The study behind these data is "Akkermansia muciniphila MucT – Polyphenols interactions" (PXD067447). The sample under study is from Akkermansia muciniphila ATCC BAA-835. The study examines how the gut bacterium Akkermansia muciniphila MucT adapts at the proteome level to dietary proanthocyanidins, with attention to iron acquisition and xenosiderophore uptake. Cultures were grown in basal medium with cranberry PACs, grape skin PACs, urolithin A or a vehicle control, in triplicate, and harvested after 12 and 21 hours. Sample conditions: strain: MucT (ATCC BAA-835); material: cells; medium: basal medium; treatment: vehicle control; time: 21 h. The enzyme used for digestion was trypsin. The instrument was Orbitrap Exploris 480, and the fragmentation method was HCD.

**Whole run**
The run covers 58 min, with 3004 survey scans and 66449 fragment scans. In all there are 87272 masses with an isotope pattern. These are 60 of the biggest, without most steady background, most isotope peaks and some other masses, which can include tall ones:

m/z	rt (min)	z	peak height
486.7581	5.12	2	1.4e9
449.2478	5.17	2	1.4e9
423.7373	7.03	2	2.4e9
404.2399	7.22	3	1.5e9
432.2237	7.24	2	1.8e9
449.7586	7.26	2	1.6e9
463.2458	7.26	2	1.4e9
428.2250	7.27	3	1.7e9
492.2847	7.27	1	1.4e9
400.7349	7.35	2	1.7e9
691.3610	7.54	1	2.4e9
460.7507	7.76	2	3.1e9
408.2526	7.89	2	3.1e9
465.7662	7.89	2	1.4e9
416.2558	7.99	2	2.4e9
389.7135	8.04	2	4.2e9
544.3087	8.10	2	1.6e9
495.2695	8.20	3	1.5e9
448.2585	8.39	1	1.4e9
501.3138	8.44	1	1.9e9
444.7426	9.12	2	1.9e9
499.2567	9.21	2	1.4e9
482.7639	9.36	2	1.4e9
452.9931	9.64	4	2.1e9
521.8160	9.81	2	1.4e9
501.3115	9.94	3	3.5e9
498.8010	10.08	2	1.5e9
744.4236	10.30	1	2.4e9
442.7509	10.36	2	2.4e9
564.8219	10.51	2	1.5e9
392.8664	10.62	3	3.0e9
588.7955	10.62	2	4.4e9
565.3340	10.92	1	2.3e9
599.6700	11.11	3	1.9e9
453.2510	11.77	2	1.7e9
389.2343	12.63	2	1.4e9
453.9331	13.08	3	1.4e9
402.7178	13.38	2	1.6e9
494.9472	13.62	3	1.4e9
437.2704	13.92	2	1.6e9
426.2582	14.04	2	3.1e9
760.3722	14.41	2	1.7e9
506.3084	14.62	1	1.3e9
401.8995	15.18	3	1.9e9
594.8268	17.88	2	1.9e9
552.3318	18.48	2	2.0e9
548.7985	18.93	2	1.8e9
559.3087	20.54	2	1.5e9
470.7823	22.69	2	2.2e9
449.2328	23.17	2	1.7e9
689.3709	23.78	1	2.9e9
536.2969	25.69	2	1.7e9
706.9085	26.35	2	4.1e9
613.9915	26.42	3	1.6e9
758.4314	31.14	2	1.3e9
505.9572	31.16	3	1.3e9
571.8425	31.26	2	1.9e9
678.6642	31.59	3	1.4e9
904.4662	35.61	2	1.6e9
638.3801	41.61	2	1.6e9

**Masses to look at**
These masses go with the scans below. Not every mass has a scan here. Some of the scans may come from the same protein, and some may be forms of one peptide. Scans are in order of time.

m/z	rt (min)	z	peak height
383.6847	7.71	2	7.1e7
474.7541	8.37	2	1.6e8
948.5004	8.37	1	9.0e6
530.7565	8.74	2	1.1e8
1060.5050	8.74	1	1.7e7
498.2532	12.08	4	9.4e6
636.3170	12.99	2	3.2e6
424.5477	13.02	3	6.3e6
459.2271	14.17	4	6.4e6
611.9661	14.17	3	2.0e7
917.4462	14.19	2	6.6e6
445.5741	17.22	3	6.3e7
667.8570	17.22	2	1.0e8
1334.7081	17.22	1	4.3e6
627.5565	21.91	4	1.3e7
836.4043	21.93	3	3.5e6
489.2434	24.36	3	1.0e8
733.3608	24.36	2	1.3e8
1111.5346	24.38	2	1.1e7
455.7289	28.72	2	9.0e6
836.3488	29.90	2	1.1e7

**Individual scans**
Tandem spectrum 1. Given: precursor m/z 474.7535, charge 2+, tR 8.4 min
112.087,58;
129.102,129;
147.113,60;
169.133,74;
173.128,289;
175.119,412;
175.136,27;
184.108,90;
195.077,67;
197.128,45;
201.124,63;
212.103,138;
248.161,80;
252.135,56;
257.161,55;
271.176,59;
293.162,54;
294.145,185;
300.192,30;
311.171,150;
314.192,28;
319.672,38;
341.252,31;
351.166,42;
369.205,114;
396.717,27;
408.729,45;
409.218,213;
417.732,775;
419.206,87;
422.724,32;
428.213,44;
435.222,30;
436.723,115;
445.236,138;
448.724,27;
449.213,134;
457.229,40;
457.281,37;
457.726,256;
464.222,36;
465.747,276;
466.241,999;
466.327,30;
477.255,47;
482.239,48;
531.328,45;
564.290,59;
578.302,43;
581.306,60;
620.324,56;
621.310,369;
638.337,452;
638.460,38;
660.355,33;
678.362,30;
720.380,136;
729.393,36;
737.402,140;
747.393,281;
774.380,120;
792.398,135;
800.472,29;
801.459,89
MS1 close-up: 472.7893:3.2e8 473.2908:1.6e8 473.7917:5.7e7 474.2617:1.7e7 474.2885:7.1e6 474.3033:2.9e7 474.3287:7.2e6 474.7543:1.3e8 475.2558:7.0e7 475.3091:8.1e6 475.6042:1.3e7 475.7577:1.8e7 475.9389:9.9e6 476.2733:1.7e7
Call: NPVGSYRR - 0.99
Peak annotations: 112.087 Imm-R-NH3, 169.133 PV-CO internal, 175.119 y1+, 184.108 a2+, 195.077 b2-NH3+, 197.128 PV internal, 212.103 b2+, 293.162 b3-H2O+, 294.145 b3-NH3+, 311.171 b3+, 314.192 y2-NH3+, 319.672 y5++, 351.166 b4-NH3+, 369.205 y6++, 408.729 y7-H2O++, 409.218 y7-NH3++, 417.732 y7++, 464.222 GSYR internal, 465.747 precursor-H2O++, 466.241 precursor-NH3++, 477.255 y3-NH3+, 564.290 y4-NH3+, 620.324 y5-H2O+, 621.310 y5-NH3+, 638.337 y5+, 720.380 y6-NH3+, 737.402 y6+, 774.380 b7+

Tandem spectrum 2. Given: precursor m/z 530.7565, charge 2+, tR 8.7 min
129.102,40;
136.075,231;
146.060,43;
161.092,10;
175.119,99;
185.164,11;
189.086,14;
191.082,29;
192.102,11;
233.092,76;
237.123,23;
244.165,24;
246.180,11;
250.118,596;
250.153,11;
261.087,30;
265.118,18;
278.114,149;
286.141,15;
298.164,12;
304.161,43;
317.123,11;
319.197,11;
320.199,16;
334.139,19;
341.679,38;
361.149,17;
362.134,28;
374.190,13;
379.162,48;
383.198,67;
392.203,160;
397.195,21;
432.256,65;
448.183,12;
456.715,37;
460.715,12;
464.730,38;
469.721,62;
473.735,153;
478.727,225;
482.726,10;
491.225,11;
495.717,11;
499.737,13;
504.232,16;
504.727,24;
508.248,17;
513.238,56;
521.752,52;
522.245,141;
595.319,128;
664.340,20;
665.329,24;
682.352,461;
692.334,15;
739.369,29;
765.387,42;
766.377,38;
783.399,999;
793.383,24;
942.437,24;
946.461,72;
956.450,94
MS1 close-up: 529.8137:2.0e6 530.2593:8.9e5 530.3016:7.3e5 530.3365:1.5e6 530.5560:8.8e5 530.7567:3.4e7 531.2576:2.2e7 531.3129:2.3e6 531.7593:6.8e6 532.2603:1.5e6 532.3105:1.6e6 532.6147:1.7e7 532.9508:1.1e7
Call: NYTSYKER - 0.99
Peak annotations: 136.075 Imm-Y, 161.092 TS-CO internal, 175.119 y1+, 189.086 TS internal, 237.123 YT-CO internal, 250.118 a2+, 261.087 b2-NH3+, 265.118 YT internal, 278.114 b2+, 298.164 y4++, 304.161 y2+, 341.679 y5++, 361.149 b3-H2O+, 362.134 b3-NH3+, 379.162 b3+, 383.198 y6-H2O++, 392.203 y6++, 432.256 y3+, 448.183 b4-H2O+, 464.730 y7-H2O++, 473.735 y7++, 521.752 precursor-H2O++, 522.245 precursor-NH3++, 595.319 y4+, 664.340 y5-H2O+, 665.329 y5-NH3+, 682.352 y5+, 765.387 y6-H2O+, 766.377 y6-NH3+, 783.399 y6+, 946.461 y7+

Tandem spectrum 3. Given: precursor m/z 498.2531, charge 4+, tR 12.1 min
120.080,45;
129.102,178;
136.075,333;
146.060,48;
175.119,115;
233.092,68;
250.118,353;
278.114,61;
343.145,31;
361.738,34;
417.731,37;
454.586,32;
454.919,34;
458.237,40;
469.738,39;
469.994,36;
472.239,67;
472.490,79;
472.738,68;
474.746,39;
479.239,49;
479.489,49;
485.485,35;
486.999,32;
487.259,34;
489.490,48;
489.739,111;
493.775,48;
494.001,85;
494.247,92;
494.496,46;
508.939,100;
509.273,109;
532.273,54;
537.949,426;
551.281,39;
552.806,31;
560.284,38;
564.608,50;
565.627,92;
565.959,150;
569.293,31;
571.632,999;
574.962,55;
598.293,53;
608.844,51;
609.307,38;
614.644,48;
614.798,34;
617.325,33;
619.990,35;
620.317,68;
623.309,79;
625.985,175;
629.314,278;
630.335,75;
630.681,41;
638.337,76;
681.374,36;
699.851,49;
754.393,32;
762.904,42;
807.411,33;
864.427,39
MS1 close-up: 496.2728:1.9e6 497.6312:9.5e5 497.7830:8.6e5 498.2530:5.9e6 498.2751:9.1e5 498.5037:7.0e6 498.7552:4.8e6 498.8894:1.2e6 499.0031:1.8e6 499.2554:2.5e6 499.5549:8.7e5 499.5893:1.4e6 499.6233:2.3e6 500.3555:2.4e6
Compared with scan 2, the neutral mass is about 929.48 Da heavier. Shared peaks include that scan's b2+ and y1+. Moved by the same mass, divided by the ion's charge: that scan's y4++ to 762.904 (y12++ here).
Call: NYTSYKERNPVGSYRR - 0.99
Peak annotations: 136.075 Imm-Y, 175.119 y1+, 250.118 a2+, 278.114 b2+, 417.731 y7++, 454.586 y11+++, 454.919 y11+++ isotope, 469.738 y15++++, 508.939 y12+++, 509.273 y12+++ isotope, 537.949 y13+++, 552.806 y9++, 571.632 y14+++, 617.325 y10++, 625.985 y15+++, 638.337 y5+, 681.374 y11++, 754.393 y12-NH3++, 762.904 y12++

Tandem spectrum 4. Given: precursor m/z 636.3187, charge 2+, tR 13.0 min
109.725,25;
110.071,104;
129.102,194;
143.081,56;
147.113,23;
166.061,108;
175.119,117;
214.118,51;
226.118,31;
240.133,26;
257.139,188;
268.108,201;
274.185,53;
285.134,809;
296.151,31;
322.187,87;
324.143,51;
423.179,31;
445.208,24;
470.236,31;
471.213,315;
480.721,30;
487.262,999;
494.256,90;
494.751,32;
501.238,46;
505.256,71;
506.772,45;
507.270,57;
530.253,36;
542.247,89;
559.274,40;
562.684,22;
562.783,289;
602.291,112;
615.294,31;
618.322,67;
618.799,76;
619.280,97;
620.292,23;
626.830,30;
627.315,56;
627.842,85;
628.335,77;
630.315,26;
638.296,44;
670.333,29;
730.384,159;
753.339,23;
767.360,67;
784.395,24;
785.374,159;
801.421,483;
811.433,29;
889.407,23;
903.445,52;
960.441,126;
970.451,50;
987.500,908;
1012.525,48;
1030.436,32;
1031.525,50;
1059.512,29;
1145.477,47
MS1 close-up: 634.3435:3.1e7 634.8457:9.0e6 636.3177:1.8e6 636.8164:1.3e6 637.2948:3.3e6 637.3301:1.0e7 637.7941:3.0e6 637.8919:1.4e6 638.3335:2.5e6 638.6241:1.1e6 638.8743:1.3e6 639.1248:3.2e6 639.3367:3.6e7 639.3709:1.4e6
Call: FHWAKDPQSR - 0.99
Peak annotations: 110.071 Imm-H, 175.119 y1+, 226.118 PQ internal, 257.139 a2+, 285.134 b2+, 296.151 HW-CO internal, 324.143 HW internal, 470.236 y4-NH3+, 471.213 b3+, 487.262 y4+, 494.256 y8++, 542.247 b4+, 562.783 y9++, 602.291 y5+, 627.315 precursor-H2O++, 730.384 y6+, 767.360 b6-H2O+, 784.395 y7-NH3+, 785.374 b6+, 801.421 y7+, 987.500 y8+

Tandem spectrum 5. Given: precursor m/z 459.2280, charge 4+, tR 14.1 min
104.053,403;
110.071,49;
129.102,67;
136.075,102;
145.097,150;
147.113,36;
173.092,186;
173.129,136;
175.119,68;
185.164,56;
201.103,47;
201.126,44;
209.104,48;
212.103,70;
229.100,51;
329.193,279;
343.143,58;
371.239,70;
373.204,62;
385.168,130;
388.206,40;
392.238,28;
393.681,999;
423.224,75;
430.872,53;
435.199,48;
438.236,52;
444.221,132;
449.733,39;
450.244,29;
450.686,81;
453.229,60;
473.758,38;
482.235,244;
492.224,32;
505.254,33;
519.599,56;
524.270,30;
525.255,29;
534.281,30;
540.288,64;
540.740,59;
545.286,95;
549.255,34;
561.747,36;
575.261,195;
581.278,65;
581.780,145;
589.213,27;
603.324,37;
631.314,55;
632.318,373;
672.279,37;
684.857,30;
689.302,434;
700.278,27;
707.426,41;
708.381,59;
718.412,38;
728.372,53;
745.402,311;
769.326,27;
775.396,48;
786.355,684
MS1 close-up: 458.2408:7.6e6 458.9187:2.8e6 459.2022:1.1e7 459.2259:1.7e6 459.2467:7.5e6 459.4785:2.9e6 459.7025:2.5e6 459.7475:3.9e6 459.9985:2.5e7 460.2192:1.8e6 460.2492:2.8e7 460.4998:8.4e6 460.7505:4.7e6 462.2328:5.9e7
Compared with scan 3, this peptide measures about 156.10 Da lighter. Shared peaks include that scan's y1+. Moved by the same mass, divided by the ion's charge: that scan's y5+ to 482.235 (y4+ here), y11++ to 603.324 (y10++ here), y12++ to 684.857 (y11++ here), y14+++ to 519.599 (y13+++ here).
Call: NYTSYKERNPVGSYR - 0.90
Peak annotations: 136.075 Imm-Y, 175.119 y1+, 482.235 y4+, 519.599 y13+++, 603.324 y10++, 684.857 y11++, 728.372 y12++
Another precursor seems to contribute: MPNMDGPR, 2+, precursor 459.20. Ions: 229.100 b2+, 329.193 y3+, 343.143 b3+, 444.221 y4+, 575.261 y5+, 589.213 b5+, 689.302 y6+, 786.355 y7+

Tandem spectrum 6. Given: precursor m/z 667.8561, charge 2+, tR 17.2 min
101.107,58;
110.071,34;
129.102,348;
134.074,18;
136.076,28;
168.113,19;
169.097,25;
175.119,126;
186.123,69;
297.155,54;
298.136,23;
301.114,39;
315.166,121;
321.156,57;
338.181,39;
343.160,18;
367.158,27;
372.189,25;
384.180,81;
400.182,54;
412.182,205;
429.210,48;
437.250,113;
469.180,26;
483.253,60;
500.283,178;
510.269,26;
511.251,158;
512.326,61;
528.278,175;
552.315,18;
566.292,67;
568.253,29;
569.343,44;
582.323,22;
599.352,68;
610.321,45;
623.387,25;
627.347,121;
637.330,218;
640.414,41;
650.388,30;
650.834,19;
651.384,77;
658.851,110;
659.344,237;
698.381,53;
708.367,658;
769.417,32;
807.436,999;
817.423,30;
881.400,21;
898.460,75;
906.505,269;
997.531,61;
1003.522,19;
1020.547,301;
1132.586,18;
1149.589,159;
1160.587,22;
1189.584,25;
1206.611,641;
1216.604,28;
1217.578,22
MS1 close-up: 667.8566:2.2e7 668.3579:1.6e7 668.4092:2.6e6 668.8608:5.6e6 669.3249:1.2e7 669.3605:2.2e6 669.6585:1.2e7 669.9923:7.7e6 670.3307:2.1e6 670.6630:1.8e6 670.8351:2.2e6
Call: KGENVVAAEVYR - 0.99
Peak annotations: 101.107 a1+, 136.076 Imm-Y, 168.113 b2-H2O+, 169.097 b2-NH3+, 175.119 y1+, 186.123 b2+, 297.155 b3-H2O+, 298.136 b3-NH3+, 301.114 GEN internal, 315.166 b3+, 321.156 y2-NH3+, 338.181 y2+, 343.160 ENV internal, 400.182 GENV internal, 412.182 b4-NH3+, 429.210 b4+, 437.250 y3+, 500.283 a5+, 510.269 b5-H2O+, 511.251 b5-NH3+, 528.278 b5+, 566.292 y4+, 599.352 a6+, 610.321 b6-NH3+, 627.347 b6+, 637.330 y5+, 658.851 precursor-H2O++, 659.344 precursor-NH3++, 698.381 b7+, 708.367 y6+, 769.417 b8+, 807.436 y7+, 898.460 b9+, 906.505 y8+, 997.531 b10+, 1003.522 y9-NH3+, 1020.547 y9+, 1149.589 y10+, 1160.587 b11+, 1189.584 y11-NH3+, 1206.611 y11+

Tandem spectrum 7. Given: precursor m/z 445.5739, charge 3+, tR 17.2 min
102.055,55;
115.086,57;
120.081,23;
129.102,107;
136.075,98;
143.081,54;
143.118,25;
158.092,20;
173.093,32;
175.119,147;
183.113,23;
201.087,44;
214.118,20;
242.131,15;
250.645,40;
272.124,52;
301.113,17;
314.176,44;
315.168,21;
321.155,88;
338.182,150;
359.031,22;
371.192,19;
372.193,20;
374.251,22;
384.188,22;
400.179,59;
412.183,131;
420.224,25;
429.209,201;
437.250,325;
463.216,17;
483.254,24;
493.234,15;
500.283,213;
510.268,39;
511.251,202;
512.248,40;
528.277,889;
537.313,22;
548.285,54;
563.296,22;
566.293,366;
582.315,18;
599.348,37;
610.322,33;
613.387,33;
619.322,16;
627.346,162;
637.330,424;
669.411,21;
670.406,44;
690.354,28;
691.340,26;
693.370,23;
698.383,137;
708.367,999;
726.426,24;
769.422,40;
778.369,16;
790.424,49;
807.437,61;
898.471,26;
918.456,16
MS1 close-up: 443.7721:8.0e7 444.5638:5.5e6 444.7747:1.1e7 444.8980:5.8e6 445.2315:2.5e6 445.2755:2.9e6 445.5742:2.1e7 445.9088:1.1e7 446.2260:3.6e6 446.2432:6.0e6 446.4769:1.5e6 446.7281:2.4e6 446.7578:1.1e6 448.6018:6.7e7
Same neutral mass as scan 6, in a different charge state and at about the same time. Recurring here: scan 6's b8+, y1+, y2+, y3+, y4+, y5+, y6+ and y7+.
Call: KGENVVAAEVYR - 0.99
Peak annotations: 102.055 Imm-E, 115.086 AA-CO internal, 136.075 Imm-Y, 143.081 AA internal, 158.092 y1-NH3+, 173.093 AE-CO internal, 175.119 y1+, 201.087 AE internal, 214.118 NV internal, 272.124 AAE internal, 301.113 GEN internal, 314.176 b6++, 315.168 b3+, 321.155 y2-NH3+, 338.182 y2+, 371.192 VAAE internal, 400.179 GENV internal, 412.183 b4-NH3+, 420.224 y3-NH3+, 429.209 b4+, 437.250 y3+, 463.216 AEVY internal, 500.283 a5+, 510.268 b5-H2O+, 511.251 b5-NH3+, 528.277 b5+, 548.285 y4-H2O+, 566.293 y4+, 599.348 a6+, 610.322 b6-NH3+, 619.322 y5-H2O+, 627.346 b6+, 637.330 y5+, 690.354 y6-H2O+, 691.340 y6-NH3+, 698.383 b7+, 708.367 y6+, 769.422 b8+, 807.437 y7+

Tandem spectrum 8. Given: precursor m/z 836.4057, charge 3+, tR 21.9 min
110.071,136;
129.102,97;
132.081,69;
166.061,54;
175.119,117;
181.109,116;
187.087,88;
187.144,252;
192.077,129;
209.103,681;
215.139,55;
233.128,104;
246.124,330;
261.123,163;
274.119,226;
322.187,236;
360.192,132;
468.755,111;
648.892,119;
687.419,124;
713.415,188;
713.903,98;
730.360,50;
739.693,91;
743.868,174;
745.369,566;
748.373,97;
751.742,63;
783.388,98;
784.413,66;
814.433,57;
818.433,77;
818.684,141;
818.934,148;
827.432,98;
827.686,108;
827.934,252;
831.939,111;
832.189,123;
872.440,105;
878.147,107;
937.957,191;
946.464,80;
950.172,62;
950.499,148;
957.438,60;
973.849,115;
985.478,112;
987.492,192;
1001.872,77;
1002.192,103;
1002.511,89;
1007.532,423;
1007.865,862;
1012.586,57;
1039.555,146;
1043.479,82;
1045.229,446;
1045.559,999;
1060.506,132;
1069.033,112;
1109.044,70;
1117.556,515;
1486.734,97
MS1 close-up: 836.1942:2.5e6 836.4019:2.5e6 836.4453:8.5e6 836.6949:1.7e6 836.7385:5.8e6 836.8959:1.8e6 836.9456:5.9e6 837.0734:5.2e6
Call: SWPYVMKEPSNKNYTSYKER - 0.99
Peak annotations: 175.119 y1+, 246.124 a2+, 274.119 b2+, 360.192 PYV internal, 743.868 y12++, 745.369 y18+++, 748.373 PYVMKE internal, 872.440 y14++, 937.957 y15++, 946.464 y7+, 987.492 y16++, 1043.479 y8-NH3+, 1060.506 y8+, 1069.033 y17++, 1109.044 y18-NH3++, 1117.556 y18++, 1486.734 y12+

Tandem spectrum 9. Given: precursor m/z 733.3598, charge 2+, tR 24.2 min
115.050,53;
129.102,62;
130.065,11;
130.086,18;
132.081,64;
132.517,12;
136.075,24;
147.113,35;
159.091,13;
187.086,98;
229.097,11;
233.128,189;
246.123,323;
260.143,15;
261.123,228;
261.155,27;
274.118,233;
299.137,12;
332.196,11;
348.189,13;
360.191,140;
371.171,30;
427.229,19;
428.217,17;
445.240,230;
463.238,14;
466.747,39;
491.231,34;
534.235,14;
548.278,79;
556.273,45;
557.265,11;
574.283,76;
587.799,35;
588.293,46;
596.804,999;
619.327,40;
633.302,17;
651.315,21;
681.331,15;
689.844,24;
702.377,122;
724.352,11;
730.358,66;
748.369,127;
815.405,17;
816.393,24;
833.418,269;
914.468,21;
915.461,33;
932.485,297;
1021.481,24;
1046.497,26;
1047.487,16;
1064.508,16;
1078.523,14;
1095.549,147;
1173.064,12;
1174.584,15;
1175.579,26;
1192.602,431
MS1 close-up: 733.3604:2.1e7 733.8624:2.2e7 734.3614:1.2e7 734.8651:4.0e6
Relative to scan 8, the neutral mass is about 1041.49 Da lighter. Recurring here: that scan's b2+. Shifted by that mass, divided by the ion's charge: scan 8's y12+ to 445.240 (y4+ here), y16++ to 466.747 (y8++ here), y17++ to 548.278 (y9++ here), y18++ to 596.804 (y10++ here).
Call: SWPYVMKEPSNK - 0.99
Peak annotations: 129.102 y1-H2O+, 130.086 y1-NH3+, 136.075 Imm-Y, 147.113 y1+, 159.091 Imm-W, 233.128 PY-CO internal, 246.123 a2+, 260.143 MK internal, 261.123 PY internal, 261.155 y2+, 274.118 b2+, 299.137 PSN internal, 348.189 y3+, 360.191 PYV internal, 371.171 b3+, 427.229 y4-H2O+, 428.217 y4-NH3+, 445.240 y4+, 466.747 y8++, 491.231 PYVM internal, 534.235 b4+, 548.278 y9++, 556.273 y5-H2O+, 574.283 y5+, 587.799 y10-H2O++, 588.293 y10-NH3++, 596.804 y10++, 619.327 PYVMK internal, 633.302 b5+, 681.331 y11-NH3++, 689.844 y11++, 702.377 y6+, 724.352 precursor-H2O++, 748.369 PYVMKE internal, 815.405 y7-H2O+, 816.393 y7-NH3+, 833.418 y7+, 914.468 y8-H2O+, 915.461 y8-NH3+, 932.485 y8+, 1021.481 b8+, 1078.523 y9-NH3+, 1095.549 y9+, 1174.584 y10-H2O+, 1175.579 y10-NH3+, 1192.602 y10+

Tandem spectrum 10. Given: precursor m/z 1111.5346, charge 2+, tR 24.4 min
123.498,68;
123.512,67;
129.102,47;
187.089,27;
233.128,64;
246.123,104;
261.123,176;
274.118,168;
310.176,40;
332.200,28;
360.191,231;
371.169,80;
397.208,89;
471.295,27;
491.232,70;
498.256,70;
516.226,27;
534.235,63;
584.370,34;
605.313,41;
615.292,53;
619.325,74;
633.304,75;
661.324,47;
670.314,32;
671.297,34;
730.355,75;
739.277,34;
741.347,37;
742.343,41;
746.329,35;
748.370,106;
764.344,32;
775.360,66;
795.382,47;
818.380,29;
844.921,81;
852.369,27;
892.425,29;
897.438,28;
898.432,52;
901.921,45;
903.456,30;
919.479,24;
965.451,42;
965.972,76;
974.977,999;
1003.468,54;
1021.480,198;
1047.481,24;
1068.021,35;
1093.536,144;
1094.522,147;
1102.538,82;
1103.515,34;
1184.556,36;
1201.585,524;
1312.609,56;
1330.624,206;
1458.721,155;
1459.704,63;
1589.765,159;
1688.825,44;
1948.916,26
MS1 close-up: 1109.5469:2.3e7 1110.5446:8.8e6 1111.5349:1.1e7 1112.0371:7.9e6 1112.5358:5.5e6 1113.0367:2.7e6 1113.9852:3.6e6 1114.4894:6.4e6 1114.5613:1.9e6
Compared with scan 8, this peptide measures about 285.14 Da lighter. Recurring here: that scan's b2+. Moved by the same mass, divided by the ion's charge: that scan's y7+ to 661.324 (y5+ here), y8+ to 775.360 (y6+ here), y12+ to 1201.585 (y10+ here), y15++ to 795.382 (y13++ here), y16++ to 844.921 (y14++ here).
Call: SWPYVMKEPSNKNYTSYK - 0.99
Peak annotations: 129.102 y1-H2O+, 233.128 PY-CO internal, 246.123 a2+, 261.123 PY internal, 274.118 b2+, 310.176 y2+, 360.191 PYV internal, 371.169 b3+, 397.208 y3+, 491.232 PYVM internal, 498.256 y4+, 516.226 b4-H2O+, 534.235 b4+, 615.292 b5-H2O+, 619.325 PYVMK internal, 633.304 b5+, 661.324 y5+, 746.329 b6-H2O+, 748.370 PYVMKE internal, 764.344 b6+, 775.360 y6+, 795.382 y13++, 844.921 y14++, 903.456 y7+, 965.972 y16-H2O++, 974.977 y16++, 1003.468 b8-H2O+, 1021.480 b8+, 1068.021 y17++, 1102.538 precursor-H2O++, 1184.556 y10-NH3+, 1201.585 y10+, 1312.609 y11-H2O+, 1330.624 y11+, 1458.721 y12+, 1589.765 y13+, 1688.825 y14+

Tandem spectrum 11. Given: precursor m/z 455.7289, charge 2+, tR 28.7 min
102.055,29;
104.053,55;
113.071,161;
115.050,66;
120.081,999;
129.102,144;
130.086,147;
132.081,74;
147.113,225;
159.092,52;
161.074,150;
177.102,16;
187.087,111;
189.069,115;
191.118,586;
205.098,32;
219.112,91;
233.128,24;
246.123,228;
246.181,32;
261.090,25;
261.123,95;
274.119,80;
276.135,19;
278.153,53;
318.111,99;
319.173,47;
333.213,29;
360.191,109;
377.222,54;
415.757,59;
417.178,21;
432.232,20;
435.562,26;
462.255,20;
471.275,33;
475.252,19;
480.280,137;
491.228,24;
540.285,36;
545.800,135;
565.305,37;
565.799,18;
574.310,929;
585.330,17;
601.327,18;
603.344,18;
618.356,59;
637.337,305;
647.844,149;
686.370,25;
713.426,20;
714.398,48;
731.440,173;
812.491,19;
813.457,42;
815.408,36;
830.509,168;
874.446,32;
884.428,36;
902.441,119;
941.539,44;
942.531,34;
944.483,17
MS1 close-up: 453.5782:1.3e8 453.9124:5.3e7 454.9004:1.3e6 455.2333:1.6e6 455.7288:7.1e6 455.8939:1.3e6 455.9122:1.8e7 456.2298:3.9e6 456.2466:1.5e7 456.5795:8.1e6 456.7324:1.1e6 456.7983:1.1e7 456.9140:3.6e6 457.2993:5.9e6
Against scan 9, this peptide measures about 555.26 Da lighter. Recurring here: scan 9's b2+ and y1+. Moved by the same mass, divided by the ion's charge: that scan's y7+ to 278.153 (y2+ here), y8+ to 377.222 (y3+ here), y9+ to 540.285 (y4+ here), y10+ to 637.337 (y5+ here), y10++ to 319.173 (y5++ here).
Call: SWPYVMK - 0.99
Peak annotations: 104.053 Imm-M, 129.102 y1-H2O+, 130.086 y1-NH3+, 147.113 y1+, 159.092 Imm-W, 246.123 a2+, 261.123 y2-NH3+, 274.119 b2+, 278.153 y2+, 319.173 y5++, 360.191 y3-NH3+, 377.222 y3+, 491.228 PYVM internal, 540.285 y4+, 637.337 y5+
Another precursor seems to contribute: AFGMEVLRESVK, 3+, precursor 455.91. Ions: 219.112 b2+, 246.181 y2+, 276.135 b3+, 333.213 y3+, 462.255 y4+, 618.356 y5+, 731.440 y6+, 830.509 y7+

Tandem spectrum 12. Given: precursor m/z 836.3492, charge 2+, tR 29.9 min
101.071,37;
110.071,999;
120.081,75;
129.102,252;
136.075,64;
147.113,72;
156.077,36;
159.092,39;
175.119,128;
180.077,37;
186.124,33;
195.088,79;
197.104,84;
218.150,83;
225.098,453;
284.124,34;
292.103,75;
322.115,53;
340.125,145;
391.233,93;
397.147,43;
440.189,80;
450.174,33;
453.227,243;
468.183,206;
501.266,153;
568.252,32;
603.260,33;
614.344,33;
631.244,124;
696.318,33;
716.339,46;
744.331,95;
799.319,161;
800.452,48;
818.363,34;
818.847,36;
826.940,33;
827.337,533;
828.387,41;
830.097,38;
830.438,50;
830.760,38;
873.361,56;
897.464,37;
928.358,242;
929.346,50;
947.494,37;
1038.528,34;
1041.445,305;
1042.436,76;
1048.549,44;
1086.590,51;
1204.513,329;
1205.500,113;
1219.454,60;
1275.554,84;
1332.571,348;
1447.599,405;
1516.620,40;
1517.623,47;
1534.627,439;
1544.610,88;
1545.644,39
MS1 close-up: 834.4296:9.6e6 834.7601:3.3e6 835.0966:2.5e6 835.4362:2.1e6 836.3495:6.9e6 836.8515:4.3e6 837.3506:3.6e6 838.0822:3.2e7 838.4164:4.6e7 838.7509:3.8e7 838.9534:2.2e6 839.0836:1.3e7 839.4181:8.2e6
Call: HSDGAYLECQDMFR - 0.99
Peak annotations: 101.071 Imm-Q, 110.071 Imm-H, 120.081 Imm-F, 136.075 Imm-Y, 175.119 y1+, 197.104 a2+, 225.098 b2+, 322.115 b3-H2O+, 340.125 b3+, 397.147 b4+, 440.189 a5+, 450.174 b5-H2O+, 453.227 y3+, 468.183 b5+, 568.252 y4+, 631.244 b6+, 696.318 y5+, 716.339 a7+, 744.331 b7+, 799.319 y6+, 827.337 precursor-H2O++, 928.358 y7+, 1041.445 y8+, 1204.513 y9+, 1219.454 b11+, 1275.554 y10+, 1332.571 y11+, 1447.599 y12+, 1516.620 y13-H2O+, 1517.623 y13-H2O+ isotope, 1534.627 y13+

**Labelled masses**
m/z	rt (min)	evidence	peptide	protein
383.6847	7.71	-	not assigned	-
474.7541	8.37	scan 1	NPVGSYRR	beta-galactosidase (B2UQC2)
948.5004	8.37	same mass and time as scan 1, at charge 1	NPVGSYRR	beta-galactosidase (B2UQC2)
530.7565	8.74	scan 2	NYTSYKER	beta-galactosidase (B2UQC2)
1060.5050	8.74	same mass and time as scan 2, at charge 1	NYTSYKER	beta-galactosidase (B2UQC2)
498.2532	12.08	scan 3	NYTSYKERNPVGSYRR	beta-galactosidase (B2UQC2)
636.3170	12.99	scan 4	FHWAKDPQSR	beta-galactosidase (B2UQC2)
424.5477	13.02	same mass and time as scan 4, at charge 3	FHWAKDPQSR	beta-galactosidase (B2UQC2)
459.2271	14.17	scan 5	NYTSYKERNPVGSYR	beta-galactosidase (B2UQC2)
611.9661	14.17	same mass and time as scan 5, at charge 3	NYTSYKERNPVGSYR	beta-galactosidase (B2UQC2)
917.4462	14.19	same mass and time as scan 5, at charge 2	NYTSYKERNPVGSYR	beta-galactosidase (B2UQC2)
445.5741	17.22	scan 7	KGENVVAAEVYR	beta-galactosidase (B2UQC2)
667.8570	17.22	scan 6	KGENVVAAEVYR	beta-galactosidase (B2UQC2)
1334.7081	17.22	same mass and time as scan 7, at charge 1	KGENVVAAEVYR	beta-galactosidase (B2UQC2)
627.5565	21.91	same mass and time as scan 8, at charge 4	SWPYVMKEPSNKNYTSYKER	beta-galactosidase (B2UQC2)
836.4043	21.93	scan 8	SWPYVMKEPSNKNYTSYKER	beta-galactosidase (B2UQC2)
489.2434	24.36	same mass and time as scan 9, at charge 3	SWPYVMKEPSNK	beta-galactosidase (B2UQC2)
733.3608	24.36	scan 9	SWPYVMKEPSNK	beta-galactosidase (B2UQC2)
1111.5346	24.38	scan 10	SWPYVMKEPSNKNYTSYK	beta-galactosidase (B2UQC2)
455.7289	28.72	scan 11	SWPYVMK	beta-galactosidase (B2UQC2)
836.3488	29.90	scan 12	HSDGAYLECQDMFR	beta-galactosidase (B2UQC2)

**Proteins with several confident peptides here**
- Scans 1, 2, 3, 4, 5, 6, 7, 8, 9, 10, 11 and 12: 11 peptides of beta-galactosidase (Amuc_0824, B2UQC2). These scans cover residues 86-95, 138-165 and 218-243 of its 1264 residues.